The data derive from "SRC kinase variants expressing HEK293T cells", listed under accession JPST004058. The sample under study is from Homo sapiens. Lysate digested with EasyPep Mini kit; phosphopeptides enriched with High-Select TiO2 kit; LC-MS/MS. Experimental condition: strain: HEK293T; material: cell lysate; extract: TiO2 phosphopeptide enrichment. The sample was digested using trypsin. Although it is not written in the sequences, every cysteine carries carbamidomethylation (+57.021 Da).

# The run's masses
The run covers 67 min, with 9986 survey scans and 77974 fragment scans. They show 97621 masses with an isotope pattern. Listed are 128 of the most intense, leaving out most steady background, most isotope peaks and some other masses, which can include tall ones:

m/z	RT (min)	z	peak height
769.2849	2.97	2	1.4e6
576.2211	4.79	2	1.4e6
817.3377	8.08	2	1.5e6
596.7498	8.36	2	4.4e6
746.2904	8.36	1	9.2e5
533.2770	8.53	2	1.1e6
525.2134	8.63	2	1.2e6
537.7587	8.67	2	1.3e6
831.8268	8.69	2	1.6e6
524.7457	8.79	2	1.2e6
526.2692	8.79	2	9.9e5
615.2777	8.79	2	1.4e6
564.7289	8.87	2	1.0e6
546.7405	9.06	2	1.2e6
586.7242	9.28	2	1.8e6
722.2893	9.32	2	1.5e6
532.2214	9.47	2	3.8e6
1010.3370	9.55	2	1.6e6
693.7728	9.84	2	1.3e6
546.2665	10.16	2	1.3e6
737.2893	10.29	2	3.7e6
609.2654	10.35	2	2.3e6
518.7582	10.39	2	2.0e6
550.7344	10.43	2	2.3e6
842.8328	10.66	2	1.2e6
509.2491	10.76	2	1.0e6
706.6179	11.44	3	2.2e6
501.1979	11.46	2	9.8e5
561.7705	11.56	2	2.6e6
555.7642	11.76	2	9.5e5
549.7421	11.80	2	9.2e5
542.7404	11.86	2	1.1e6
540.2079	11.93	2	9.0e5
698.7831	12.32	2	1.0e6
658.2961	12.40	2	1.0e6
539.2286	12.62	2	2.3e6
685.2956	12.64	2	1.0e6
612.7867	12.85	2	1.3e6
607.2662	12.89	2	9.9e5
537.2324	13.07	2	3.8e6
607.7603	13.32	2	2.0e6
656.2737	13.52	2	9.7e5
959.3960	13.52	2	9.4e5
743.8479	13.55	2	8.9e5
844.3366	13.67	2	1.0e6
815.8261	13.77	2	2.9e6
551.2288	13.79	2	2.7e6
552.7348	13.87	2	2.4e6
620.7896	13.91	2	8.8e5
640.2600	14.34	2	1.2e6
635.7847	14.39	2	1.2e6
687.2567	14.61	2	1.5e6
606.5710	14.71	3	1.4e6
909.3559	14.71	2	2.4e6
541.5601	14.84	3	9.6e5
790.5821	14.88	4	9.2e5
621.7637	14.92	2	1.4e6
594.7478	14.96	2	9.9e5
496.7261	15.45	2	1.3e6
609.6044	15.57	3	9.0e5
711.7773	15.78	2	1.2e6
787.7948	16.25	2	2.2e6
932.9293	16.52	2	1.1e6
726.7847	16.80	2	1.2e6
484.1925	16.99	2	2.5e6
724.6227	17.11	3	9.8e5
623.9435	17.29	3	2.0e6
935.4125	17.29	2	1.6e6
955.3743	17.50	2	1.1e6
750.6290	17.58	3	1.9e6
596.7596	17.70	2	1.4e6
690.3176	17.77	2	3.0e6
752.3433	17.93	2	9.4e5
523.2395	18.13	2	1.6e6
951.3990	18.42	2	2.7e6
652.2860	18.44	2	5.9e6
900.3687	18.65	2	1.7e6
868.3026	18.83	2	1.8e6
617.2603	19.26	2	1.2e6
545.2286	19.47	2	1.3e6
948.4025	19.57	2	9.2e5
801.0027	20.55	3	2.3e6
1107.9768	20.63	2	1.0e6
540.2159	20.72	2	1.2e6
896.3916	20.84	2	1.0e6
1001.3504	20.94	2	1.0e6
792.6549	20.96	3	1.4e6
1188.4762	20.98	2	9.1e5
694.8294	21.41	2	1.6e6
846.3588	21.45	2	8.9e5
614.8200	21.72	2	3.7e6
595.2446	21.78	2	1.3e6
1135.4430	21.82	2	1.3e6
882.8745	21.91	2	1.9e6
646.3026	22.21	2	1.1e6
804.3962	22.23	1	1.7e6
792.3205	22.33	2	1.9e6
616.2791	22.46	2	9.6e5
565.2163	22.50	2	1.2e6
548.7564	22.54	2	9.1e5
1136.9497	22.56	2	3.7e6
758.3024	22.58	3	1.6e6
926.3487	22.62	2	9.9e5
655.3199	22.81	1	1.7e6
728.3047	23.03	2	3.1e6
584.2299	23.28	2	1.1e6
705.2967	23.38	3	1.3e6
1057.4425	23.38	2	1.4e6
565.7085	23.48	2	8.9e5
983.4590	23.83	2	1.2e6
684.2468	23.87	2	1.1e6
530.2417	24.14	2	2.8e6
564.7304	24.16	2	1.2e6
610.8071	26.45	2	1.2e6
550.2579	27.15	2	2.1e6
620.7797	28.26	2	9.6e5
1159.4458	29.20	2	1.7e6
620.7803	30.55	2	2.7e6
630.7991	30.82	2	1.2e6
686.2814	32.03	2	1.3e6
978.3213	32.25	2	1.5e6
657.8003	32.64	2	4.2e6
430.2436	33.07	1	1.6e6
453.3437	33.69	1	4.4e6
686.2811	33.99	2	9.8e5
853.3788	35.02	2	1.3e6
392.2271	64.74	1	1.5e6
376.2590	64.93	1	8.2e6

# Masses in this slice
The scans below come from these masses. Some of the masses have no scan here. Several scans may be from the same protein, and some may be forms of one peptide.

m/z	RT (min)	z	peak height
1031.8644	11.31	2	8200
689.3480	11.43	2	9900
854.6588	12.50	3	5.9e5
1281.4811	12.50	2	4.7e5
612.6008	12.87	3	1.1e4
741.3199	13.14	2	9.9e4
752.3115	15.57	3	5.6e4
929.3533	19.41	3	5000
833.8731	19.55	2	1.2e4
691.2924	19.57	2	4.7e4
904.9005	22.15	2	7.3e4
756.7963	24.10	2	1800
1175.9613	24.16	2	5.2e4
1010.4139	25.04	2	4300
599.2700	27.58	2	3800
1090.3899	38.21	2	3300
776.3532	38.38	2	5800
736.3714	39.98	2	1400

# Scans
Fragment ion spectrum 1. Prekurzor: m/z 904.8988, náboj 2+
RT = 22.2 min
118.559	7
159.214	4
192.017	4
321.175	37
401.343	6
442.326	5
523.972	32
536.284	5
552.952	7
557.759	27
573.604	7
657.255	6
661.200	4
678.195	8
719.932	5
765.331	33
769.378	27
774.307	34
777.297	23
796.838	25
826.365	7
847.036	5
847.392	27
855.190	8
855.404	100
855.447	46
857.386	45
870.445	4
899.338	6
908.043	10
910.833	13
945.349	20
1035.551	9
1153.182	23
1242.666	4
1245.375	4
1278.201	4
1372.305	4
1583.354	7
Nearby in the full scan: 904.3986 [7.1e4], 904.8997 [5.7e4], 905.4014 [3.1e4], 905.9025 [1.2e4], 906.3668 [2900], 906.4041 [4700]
What each peak is: no assignments
ID: no peptide assigned

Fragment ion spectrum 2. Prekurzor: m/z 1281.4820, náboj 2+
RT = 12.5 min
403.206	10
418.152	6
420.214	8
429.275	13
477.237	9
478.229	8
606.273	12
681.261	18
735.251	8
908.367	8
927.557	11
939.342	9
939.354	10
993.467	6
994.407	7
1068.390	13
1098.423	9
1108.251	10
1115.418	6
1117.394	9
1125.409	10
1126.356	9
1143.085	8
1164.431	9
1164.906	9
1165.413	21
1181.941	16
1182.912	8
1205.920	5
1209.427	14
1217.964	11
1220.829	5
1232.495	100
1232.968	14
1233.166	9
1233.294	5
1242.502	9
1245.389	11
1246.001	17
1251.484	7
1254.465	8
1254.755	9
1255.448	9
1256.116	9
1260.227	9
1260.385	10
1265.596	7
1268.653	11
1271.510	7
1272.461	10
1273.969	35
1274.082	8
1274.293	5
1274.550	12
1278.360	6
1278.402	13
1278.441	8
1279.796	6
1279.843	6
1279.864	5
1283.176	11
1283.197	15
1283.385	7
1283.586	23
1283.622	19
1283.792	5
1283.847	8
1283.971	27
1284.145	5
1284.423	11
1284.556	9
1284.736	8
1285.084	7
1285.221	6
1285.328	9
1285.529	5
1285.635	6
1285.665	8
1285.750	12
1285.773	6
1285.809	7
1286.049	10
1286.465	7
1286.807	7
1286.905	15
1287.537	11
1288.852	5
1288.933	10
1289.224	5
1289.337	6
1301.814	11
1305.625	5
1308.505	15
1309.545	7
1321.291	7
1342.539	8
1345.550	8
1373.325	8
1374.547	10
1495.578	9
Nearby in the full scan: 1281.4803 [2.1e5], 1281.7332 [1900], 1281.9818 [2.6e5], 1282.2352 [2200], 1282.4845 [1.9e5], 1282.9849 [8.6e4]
What each peak is: 420.214 y4; 477.237 y5; 606.273 y6; 1251.484 y11; 1308.505 y12; 1117.394 y20^2; 681.261 b6; 939.342 b8; 1068.390 b9; 1125.409 b10; 1254.465 b11; 1164.906 b21^2; 1342.539 b13-98; 1232.495 prec-98^2; 1272.461 prec-18^2; 1165.413 b21^2 isotope
ID: KAEQGS(ph)EEEGEGEEEEEEGGESK
Reliability: 0.99
Protein: ATP-binding cassette sub-family F member 1 (ABCF1, Q8NE71)

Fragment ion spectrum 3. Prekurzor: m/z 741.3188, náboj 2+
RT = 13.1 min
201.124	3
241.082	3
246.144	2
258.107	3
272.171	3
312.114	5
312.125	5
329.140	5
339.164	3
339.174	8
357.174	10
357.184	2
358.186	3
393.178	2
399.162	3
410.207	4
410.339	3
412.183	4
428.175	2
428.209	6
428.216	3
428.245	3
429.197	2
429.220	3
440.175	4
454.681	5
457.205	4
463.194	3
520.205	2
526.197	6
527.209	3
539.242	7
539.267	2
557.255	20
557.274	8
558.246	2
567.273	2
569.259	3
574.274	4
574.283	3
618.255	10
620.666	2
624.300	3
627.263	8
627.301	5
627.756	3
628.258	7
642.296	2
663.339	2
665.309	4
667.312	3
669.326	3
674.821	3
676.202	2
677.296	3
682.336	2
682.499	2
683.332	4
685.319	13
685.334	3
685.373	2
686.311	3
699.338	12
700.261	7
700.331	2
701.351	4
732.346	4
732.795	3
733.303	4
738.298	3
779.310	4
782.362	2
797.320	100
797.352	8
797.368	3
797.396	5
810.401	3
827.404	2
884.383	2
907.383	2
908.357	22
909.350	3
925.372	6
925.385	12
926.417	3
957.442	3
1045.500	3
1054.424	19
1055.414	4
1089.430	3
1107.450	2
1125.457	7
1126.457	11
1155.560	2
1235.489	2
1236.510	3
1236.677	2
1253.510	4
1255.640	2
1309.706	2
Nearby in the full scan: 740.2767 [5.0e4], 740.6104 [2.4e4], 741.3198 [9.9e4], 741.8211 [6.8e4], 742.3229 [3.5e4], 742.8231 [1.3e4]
What each peak is: 272.171 y2; 526.197 y4; 700.261 y6; 797.320 y7; 399.162 y7^2; 925.372 y8; 463.194 y8^2; 1054.424 y9; 1125.457 y10; 1253.510 y11; 627.263 y11^2; 357.174 b3; 428.216 b4; 557.255 b5; 685.319 b6; 782.362 b7; 699.338 y7-98; 779.310 y7-18; 827.404 y8-98; 907.383 y8-18; 908.357 y8-17; 454.681 y8-17^2; 1107.450 y10-18; 1155.560 y11-98; 1235.489 y11-18; 1236.510 y11-17; 618.255 y11-18^2; 339.164 b3-18; 410.207 b4-18; 539.242 b5-18; 667.312 b6-18; 201.124 a2; 732.795 prec-17^2; 258.107 EQ internal; 457.205 QAEQ internal; 733.303 prec-17^2 isotope
ID: EVQAEQPSSSS(ph)PR
Reliability: 0.70
Close rivals: EVQAEQPSSS(ph)SPR, 0.20
Positional isomers that this scan does not fully resolve.
Protein: RNA-binding motif protein, X-linked 2 (RBMX2, Q9Y388)

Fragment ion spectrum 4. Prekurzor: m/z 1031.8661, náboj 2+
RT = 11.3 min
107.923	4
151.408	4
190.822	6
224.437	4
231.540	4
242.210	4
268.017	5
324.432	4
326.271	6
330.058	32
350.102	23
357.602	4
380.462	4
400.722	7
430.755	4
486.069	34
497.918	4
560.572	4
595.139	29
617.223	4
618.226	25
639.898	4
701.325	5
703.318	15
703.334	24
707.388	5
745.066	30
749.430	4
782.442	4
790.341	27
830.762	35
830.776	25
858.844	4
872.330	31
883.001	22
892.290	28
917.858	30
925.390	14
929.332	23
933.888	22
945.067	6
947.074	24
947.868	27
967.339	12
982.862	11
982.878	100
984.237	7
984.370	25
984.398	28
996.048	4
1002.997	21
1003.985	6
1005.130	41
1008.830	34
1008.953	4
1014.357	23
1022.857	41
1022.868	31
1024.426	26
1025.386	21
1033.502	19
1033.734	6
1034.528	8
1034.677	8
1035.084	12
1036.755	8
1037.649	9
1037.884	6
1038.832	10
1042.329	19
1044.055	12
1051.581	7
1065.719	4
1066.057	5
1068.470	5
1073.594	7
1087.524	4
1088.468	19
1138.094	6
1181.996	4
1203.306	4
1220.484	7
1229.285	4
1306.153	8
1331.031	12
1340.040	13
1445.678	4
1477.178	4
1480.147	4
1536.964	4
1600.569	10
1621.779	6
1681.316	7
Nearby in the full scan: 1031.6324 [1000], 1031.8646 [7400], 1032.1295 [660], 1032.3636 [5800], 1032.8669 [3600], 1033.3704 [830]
What each peak is: 830.776 y14^2; 703.318 b6; 790.341 b7; 1014.357 b9; 982.878 prec-98^2; 1022.857 prec-18^2
ID: VTSDYHSGS(ph)SSSDEETS(ph)K
Reliability: 0.15
Close rivals: VTSDYHS(ph)GSSSSDEETS(ph)K, 0.10; VTSDY(ph)HSGSSSSDEETS(ph)K, 0.05
Positional isomers that this scan does not fully resolve.
Protein: Protein BTG3 (BTG3, Q14201), if the peptide is right

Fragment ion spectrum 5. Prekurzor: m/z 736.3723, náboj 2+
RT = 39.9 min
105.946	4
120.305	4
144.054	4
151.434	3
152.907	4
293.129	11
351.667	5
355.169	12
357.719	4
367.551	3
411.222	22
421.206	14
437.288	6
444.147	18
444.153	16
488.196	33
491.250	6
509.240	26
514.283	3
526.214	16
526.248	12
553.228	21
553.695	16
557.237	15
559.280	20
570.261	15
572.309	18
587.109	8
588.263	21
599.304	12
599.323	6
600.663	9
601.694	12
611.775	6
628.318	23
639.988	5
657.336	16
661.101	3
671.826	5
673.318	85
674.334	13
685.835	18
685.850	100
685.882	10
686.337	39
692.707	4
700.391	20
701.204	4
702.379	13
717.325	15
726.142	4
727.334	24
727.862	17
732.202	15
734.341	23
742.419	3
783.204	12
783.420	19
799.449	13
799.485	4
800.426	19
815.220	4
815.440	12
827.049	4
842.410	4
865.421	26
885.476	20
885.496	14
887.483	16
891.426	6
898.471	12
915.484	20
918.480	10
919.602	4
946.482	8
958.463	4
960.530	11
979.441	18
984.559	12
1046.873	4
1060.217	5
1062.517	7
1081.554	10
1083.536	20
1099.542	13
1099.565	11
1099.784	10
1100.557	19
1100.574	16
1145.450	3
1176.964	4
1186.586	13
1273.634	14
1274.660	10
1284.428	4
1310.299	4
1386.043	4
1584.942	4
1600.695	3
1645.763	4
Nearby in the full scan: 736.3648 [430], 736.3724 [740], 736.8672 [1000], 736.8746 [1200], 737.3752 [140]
What each peak is: 411.222 y3; 526.248 y4; 673.318 y5; 885.476 y7; 984.559 y8; 1099.565 y9; 1186.586 y10; 1273.634 y11; 685.850 y12^2; 488.196 b5; 946.482 b9; 1081.554 y9-18; 628.318 y11-18^2; 727.862 prec-17^2; 599.304 PSSDVL internal
ID: TPSSDVLVFDYTK
Reliability: 0.99
Protein: Histone-binding protein RBBP7 (RBBP7, Q16576) (or a close relative)

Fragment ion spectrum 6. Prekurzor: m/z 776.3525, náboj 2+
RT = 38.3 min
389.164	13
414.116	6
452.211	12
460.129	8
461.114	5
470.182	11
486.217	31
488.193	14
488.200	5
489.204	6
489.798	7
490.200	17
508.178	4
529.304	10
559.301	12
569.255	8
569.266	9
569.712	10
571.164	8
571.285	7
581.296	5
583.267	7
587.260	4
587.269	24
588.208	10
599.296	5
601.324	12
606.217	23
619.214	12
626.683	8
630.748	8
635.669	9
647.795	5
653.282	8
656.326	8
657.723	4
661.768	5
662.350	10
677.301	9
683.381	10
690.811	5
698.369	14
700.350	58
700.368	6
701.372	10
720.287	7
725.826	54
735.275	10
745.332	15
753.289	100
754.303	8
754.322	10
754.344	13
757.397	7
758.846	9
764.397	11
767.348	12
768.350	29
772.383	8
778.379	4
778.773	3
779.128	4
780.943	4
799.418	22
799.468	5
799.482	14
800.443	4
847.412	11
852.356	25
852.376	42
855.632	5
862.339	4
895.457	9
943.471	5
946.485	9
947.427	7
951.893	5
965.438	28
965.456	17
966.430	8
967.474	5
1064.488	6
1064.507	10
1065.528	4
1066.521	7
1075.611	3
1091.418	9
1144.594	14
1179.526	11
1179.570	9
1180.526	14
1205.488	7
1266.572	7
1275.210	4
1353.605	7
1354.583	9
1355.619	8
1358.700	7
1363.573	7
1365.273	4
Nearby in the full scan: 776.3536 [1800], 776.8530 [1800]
Relative to scan 5, the neutral mass is about 79.96 Da heavier. Recurring here: scan 5's b5 and b9. Shifted by that mass: that scan's y4 to 606.217, y5 to 753.289, y7 to 965.438, y8 to 1064.507, y9 to 1179.526.
What each peak is: 606.217 y4; 753.289 y5; 852.356 y6; 965.438 y7; 1064.507 y8; 1179.526 y9; 1266.572 y10; 1353.605 y11; 677.301 y11^2; 725.826 y12^2; 488.200 b5; 587.269 b6; 700.350 b7; 799.418 b8; 946.485 b9; 588.208 y4-18; 735.275 y5-18; 947.427 y7-18; 470.182 b5-18; 569.255 b6-18; 767.348 prec-18^2; 389.164 SSDV internal; 486.217 PSSDV internal; 1180.526 y9 isotope
ID: TPSSDVLVFDY(ph)TK
Reliability: 0.99
Protein: Histone-binding protein RBBP7 (RBBP7, Q16576) (or a close relative)

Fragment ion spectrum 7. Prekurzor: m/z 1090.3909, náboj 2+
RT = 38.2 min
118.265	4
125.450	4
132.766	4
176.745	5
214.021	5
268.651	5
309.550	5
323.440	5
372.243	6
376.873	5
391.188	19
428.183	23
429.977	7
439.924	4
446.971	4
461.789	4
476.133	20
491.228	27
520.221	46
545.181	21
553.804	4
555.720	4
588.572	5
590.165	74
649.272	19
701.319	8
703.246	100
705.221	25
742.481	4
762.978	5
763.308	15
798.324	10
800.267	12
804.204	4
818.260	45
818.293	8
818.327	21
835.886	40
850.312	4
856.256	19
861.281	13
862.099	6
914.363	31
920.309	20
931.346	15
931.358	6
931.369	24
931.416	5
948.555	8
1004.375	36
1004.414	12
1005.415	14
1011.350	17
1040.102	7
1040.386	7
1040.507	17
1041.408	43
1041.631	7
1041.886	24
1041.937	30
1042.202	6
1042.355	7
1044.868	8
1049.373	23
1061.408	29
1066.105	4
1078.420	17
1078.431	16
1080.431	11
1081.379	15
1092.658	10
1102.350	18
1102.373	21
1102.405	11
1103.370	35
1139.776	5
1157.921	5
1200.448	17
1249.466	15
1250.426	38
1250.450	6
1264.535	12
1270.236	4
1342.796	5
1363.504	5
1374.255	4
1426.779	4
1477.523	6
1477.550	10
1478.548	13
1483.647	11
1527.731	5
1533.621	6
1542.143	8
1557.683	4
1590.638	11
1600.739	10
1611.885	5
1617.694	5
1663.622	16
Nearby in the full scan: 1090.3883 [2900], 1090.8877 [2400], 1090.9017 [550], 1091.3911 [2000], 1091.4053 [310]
What each peak is: no assignments
ID: none found

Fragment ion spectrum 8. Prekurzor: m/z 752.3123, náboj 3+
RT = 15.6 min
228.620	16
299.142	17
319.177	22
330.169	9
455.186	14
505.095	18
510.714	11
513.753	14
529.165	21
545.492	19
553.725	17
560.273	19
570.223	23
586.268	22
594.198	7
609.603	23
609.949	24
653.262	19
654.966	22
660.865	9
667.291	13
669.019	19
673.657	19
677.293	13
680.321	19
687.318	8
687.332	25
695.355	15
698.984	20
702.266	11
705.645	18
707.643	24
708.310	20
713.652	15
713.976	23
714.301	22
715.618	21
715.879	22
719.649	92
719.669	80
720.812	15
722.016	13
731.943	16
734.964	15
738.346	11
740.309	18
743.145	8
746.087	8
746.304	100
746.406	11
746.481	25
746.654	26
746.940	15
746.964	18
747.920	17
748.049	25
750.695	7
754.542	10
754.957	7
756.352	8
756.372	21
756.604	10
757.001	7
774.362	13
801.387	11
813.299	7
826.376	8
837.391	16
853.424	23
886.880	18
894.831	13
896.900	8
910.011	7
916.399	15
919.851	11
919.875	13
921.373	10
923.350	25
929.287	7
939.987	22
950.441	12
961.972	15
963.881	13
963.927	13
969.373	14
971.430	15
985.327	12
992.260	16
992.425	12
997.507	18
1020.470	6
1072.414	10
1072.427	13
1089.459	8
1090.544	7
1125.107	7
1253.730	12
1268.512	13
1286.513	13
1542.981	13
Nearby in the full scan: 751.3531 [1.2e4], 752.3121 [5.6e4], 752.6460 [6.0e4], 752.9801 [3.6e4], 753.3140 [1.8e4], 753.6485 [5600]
What each peak is: 319.177 y3; 228.620 y4^2; 756.372 y7; 853.424 y8; 919.875 y16^2; 330.169 b3; 756.352 b7; 923.350 b8; 510.714 b9^2; 738.346 b7-18; 719.649 prec-98^3; 746.304 prec-18^3
ID: ESLSTHTS(ph)PSQS(ph)PNSVHGSR
Reliability: 0.60
Close rivals: ESLSTHTSPS(ph)QS(ph)PNSVHGSR, 0.15
Positional isomers that this scan does not fully resolve.
Protein: Rabenosyn-5 (RBSN, Q9H1K0), if the peptide is right

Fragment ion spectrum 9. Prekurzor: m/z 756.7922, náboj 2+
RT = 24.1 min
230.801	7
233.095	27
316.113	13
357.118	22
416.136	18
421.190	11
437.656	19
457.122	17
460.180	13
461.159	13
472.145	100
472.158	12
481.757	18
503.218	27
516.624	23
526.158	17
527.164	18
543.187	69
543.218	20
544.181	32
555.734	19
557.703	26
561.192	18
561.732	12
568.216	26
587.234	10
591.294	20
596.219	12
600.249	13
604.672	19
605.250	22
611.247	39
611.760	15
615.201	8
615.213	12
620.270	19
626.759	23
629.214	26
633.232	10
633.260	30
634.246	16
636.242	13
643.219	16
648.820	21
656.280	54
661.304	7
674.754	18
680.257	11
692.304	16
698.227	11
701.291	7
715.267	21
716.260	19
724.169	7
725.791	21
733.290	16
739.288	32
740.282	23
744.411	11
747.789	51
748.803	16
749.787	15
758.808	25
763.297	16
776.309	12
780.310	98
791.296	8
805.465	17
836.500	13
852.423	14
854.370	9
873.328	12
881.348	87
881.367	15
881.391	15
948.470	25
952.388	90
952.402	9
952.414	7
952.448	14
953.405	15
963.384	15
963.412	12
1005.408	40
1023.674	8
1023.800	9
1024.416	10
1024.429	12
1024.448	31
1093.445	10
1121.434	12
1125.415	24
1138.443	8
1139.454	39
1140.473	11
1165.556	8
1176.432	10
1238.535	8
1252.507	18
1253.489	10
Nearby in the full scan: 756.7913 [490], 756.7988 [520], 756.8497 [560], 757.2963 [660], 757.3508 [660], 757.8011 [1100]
What each peak is: 633.232 y4; 780.310 y5; 881.348 y6; 952.388 y7; 1138.443 y9; 1252.507 y10; 626.759 y10^2; 561.192 b5; 733.290 b7; 1005.408 y8-18; 503.218 y8-18^2; 1121.434 y9-17; 357.118 b3-18; 472.145 b4-18; 543.187 b5-18; 544.181 b5-17; 615.213 b6-17; 715.267 b7-18; 716.260 b7-17; 233.095 a2; 747.789 prec-18^2
ID: EMNDAATFY(ph)TNR
Reliability: 0.90
Protein: Adenylyl cyclase-associated protein 2 (CAP2, P40123)

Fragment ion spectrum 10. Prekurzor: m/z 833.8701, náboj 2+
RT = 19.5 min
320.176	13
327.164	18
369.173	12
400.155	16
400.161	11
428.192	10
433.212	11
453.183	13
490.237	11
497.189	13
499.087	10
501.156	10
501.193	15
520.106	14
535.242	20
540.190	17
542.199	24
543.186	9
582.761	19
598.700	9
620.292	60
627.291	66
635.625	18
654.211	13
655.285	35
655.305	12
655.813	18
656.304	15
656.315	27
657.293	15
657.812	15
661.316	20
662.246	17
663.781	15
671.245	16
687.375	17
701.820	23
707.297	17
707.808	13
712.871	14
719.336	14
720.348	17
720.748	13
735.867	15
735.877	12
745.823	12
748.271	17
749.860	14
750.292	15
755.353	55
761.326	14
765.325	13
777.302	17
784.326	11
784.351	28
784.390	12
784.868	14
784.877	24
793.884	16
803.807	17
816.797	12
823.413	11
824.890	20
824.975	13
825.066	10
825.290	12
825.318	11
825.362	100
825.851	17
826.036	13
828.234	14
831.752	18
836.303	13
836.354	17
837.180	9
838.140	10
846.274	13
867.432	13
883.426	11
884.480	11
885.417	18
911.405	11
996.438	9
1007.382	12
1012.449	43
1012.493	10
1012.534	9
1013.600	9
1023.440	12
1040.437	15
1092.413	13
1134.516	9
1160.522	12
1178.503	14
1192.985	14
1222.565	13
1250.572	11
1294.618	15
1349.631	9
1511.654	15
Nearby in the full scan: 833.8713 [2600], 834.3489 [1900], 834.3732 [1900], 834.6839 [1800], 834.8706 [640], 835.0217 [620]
What each peak is: 433.212 y4; 490.237 y5; 627.291 y6; 755.353 y7; 883.426 y8; 1012.449 y9; 620.292 y11^2; 655.813 y12^2; 542.199 b4; 655.285 b5; 784.326 b6; 1040.437 b8; 369.173 y7-18^2; 1222.565 y11-17; 400.161 a3; 784.877 prec-98^2; 825.362 prec-17^2; 656.315 y12^2 isotope
ID: Y(ph)LANIEQQHGNSGR
Reliability: 0.99
Protein: Nuclear pore complex protein Nup50 (NUP50, Q9UKX7)

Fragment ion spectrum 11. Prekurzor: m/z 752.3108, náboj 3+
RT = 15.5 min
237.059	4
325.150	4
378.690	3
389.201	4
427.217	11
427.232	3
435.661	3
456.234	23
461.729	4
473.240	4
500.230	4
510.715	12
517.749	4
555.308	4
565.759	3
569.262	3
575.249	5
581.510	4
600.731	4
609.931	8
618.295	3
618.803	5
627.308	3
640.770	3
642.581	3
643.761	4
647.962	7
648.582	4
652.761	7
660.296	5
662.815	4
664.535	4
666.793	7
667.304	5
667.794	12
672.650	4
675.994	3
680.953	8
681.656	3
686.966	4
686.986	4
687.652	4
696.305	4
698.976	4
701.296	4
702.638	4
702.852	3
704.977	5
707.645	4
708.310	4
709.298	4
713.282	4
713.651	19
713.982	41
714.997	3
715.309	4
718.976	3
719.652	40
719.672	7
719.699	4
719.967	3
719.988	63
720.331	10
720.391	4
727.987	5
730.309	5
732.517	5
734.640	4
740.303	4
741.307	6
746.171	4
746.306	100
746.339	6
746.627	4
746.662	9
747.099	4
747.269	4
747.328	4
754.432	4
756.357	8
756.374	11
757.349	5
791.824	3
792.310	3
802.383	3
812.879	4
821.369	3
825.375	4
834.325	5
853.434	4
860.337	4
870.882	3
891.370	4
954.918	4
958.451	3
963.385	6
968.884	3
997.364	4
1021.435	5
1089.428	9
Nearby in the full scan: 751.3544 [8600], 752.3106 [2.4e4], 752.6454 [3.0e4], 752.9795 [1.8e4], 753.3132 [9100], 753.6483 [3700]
What each peak is: 456.234 y4; 555.308 y5; 756.374 y7; 378.690 y7^2; 853.434 y8; 427.217 y8^2; 666.793 y12^2; 963.385 y17^2; 709.298 y19^3; 756.357 b7; 510.715 b9^2; 968.884 b17^2; 461.729 y9-98^2; 792.310 y14-17^2; 860.337 y15-18^2; 870.882 y16-98^2; 825.375 b8-98; 1089.428 b10-18; 569.262 b11-98^2; 652.761 b12-98^2; 701.296 b13-98^2; 719.652 prec-98^3; 746.306 prec-18^3
ID: ESLSTHTS(ph)PSQS(ph)PNSVHGSR
Reliability: 0.95
Protein: Rabenosyn-5 (RBSN, Q9H1K0)

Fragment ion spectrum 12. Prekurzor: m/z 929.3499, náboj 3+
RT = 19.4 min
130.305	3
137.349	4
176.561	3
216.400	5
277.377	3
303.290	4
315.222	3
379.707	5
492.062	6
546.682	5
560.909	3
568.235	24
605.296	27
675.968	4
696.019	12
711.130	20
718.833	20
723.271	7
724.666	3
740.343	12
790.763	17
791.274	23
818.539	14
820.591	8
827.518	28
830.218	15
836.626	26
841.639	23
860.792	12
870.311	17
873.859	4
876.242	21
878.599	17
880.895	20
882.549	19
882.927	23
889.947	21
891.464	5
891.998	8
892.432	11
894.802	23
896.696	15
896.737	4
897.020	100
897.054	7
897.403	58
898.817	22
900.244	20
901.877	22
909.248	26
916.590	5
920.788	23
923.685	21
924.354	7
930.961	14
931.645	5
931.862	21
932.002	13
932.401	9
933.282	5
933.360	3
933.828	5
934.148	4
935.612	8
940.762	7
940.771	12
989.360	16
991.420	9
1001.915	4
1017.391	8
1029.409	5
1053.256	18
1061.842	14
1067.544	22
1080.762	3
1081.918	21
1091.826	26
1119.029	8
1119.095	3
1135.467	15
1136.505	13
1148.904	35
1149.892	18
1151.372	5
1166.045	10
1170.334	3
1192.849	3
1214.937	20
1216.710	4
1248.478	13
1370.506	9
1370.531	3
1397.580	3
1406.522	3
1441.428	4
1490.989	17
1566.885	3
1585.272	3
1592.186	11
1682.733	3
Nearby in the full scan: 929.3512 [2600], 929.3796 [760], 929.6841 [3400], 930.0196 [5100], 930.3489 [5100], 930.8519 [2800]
What each peak is: 991.420 y9; 1135.467 y11; 568.235 y11^2; 931.862 y18^2; 790.763 b15^2; 1148.904 b23^2; 1081.918 y22-98^2; 860.792 b17-18^2; 896.696 prec-98^3; 923.685 prec-17^3
ID: SSDVHS(ph)SGSSDAHMDASGPSDSDMPSR
Reliability: 0.20
Close rivals: S(ph)SDVHSSGSSDAHMDASGPSDSDMPSR, 0.20; SSDVHSS(ph)GSSDAHMDASGPSDSDMPSR, 0.10
Positional isomers that this scan does not fully resolve.
Protein: U2 snRNP-associated SURP motif-containing protein (U2SURP, O15042), if the peptide is right

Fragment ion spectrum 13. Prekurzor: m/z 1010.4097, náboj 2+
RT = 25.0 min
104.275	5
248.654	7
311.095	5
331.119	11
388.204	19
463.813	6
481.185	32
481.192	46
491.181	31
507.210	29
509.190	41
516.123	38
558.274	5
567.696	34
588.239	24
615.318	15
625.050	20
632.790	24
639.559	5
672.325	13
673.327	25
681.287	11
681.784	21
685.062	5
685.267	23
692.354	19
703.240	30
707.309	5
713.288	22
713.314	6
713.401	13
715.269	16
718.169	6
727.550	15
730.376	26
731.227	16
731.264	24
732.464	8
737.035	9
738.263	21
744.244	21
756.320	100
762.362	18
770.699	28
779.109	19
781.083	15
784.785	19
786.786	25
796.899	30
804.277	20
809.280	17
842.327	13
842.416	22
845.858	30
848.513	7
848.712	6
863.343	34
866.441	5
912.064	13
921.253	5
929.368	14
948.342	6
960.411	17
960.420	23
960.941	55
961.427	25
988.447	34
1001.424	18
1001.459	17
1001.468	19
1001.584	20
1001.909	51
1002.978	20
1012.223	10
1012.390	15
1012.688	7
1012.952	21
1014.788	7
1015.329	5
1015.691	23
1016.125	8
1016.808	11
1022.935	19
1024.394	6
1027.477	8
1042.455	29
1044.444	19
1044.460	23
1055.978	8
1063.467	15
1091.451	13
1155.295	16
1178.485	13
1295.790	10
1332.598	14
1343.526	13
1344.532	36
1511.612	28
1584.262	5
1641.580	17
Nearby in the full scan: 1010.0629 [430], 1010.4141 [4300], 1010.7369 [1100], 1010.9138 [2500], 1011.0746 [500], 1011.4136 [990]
What each peak is: 713.288 y6; 842.327 y7; 929.368 y8; 1042.455 y9; 1343.526 y12; 1511.612 y14; 756.320 y14^2; 509.190 b4; 863.343 b8; 1091.451 b10; 1178.485 b11; 615.318 y6-98; 491.181 b4-18; 588.239 b5-18; 1641.580 b15-18; 481.192 a4; 961.427 prec-98^2; 1001.909 prec-17^2
ID: ETDYPAGEDLSES(ph)GQVDK
Reliability: 0.90
Protein: C-Jun-amino-terminal kinase-interacting protein 4 (SPAG9, O60271)

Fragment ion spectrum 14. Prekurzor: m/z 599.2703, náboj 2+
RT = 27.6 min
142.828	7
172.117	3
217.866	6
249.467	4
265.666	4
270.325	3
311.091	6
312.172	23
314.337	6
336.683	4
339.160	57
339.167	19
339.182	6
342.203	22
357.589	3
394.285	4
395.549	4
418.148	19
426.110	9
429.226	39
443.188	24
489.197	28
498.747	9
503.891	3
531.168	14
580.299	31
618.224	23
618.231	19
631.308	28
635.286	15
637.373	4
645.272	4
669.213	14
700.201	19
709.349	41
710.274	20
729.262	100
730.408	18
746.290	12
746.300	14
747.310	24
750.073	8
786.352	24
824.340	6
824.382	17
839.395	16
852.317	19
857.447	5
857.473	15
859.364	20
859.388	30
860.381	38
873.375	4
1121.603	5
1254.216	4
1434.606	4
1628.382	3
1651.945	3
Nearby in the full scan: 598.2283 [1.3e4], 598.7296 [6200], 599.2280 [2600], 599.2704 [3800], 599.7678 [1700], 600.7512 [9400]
What each peak is: 418.148 y2; 618.231 y4; 746.290 y5; 859.364 y6; 339.167 b3; 580.299 b5; 709.349 b6; 729.262 y5-17
ID: (pyro)-QQVLQEAY(ph)R
Reliability: 0.99
Protein: Arsenite methyltransferase (AS3MT, Q9HBK9)

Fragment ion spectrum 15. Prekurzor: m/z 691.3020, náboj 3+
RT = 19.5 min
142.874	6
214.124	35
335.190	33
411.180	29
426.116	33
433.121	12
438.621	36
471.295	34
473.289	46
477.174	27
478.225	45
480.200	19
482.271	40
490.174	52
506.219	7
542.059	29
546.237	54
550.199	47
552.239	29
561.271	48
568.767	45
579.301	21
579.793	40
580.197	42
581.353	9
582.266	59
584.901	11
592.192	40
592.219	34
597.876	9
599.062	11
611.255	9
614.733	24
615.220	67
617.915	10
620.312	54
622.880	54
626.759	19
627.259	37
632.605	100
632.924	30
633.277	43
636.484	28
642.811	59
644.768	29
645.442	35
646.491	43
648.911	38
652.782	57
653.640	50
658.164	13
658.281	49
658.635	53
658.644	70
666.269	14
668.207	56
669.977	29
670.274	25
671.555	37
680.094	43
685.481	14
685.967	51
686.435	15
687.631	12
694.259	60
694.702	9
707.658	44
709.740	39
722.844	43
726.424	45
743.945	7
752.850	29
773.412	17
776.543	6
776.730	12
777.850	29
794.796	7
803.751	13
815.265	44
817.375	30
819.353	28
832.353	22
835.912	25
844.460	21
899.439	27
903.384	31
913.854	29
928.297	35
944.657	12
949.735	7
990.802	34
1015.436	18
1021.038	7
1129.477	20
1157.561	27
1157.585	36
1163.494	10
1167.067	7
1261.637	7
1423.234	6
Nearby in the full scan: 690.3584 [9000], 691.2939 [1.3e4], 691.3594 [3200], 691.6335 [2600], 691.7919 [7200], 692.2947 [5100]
What each peak is: 471.295 y4; 773.412 y7; 844.460 y8; 1157.585 y11; 579.301 y11^2; 550.199 b9^2; 614.733 b10^2; 913.854 b16^2; 335.190 y6-17^2; 644.768 b12-98^2; 658.644 prec-98^3
ID: S(ph)RSSHS(ph)LPSEASSQPQVK
Reliability: 0.35
Close rivals: S(ph)RSS(ph)HSLPSEASSQPQVK, 0.25; S(ph)RS(ph)SHSLPSEASSQPQVK, 0.20
Positional isomers that this scan does not fully resolve.
Protein: Synaptojanin-1 (SYNJ1, O43426), if the peptide is right

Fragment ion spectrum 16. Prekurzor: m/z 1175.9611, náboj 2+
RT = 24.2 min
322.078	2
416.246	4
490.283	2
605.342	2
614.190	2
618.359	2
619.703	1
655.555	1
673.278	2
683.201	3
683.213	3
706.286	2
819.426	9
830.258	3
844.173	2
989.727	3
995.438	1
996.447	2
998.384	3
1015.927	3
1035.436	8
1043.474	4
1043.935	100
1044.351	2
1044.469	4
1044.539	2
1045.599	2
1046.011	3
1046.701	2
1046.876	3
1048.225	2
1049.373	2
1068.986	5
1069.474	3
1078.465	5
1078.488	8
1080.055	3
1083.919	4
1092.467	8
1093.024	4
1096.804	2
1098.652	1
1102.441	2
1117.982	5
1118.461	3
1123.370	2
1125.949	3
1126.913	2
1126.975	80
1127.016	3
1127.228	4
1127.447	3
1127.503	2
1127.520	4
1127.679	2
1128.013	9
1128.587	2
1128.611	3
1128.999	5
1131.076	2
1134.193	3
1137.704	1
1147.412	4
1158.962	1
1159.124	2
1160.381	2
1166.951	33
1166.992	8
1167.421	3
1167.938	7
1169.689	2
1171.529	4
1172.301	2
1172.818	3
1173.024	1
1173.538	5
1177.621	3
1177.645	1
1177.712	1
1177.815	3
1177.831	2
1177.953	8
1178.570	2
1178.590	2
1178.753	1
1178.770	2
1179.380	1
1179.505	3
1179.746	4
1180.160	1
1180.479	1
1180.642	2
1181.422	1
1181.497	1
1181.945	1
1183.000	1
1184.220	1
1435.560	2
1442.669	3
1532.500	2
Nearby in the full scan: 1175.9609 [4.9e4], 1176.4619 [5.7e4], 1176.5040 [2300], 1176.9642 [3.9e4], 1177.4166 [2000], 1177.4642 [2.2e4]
What each peak is: 490.283 y4; 819.426 y7; 1043.935 y17^2; 1092.467 y18^2; 322.078 b3; 614.190 b5; 830.258 b7; 1532.500 b12; 1035.436 y17-17^2; 1043.474 y18-98^2; 683.213 b6-18; 1126.975 prec-98^2; 1166.951 prec-18^2
ID: S(ph)PGYESESS(ph)RYESQNTELK
Reliability: 0.25
Close rivals: S(ph)PGYESESSRY(ph)ESQNTELK, 0.25; S(ph)PGYESES(ph)SRYESQNTELK, 0.20; S(ph)PGYES(ph)ESSRYESQNTELK, 0.10
Positional isomers that this scan does not fully resolve.
Protein: Zinc finger protein 768 (ZNF768, Q9H5H4), if the peptide is right

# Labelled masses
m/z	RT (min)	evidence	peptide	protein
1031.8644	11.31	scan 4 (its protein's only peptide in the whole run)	VTSDYHSGS(ph)SSSDEETS(ph)K (only a guess)	BTG3, if the peptide is right (rests on one peptide)
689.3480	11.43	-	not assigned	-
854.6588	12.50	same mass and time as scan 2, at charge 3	KAEQGS(ph)EEEGEGEEEEEEGGESK	ABCF1
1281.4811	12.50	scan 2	KAEQGS(ph)EEEGEGEEEEEEGGESK	ABCF1
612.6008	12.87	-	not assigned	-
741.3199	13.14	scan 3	EVQAEQPSSSS(ph)PR (site uncertain)	RBMX2
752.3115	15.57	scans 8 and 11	ESLSTHTS(ph)PSQS(ph)PNSVHGSR	RBSN
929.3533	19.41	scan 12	SSDVHS(ph)SGSSDAHMDASGPSDSDMPSR (only a guess)	U2SURP, if the peptide is right
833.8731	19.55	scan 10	Y(ph)LANIEQQHGNSGR	NUP50
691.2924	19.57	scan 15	S(ph)RSSHS(ph)LPSEASSQPQVK (only a guess)	SYNJ1, if the peptide is right
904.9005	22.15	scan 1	not assigned	-
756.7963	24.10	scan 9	EMNDAATFY(ph)TNR	CAP2
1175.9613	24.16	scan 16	S(ph)PGYESESS(ph)RYESQNTELK (only a guess)	ZNF768, if the peptide is right
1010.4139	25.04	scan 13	ETDYPAGEDLSES(ph)GQVDK	SPAG9
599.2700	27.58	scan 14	(pyro)-QQVLQEAY(ph)R	AS3MT
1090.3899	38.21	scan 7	not assigned	-
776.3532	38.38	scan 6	TPSSDVLVFDY(ph)TK	RBBP7 (or a close relative)
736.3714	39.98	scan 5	TPSSDVLVFDYTK	RBBP7 (or a close relative)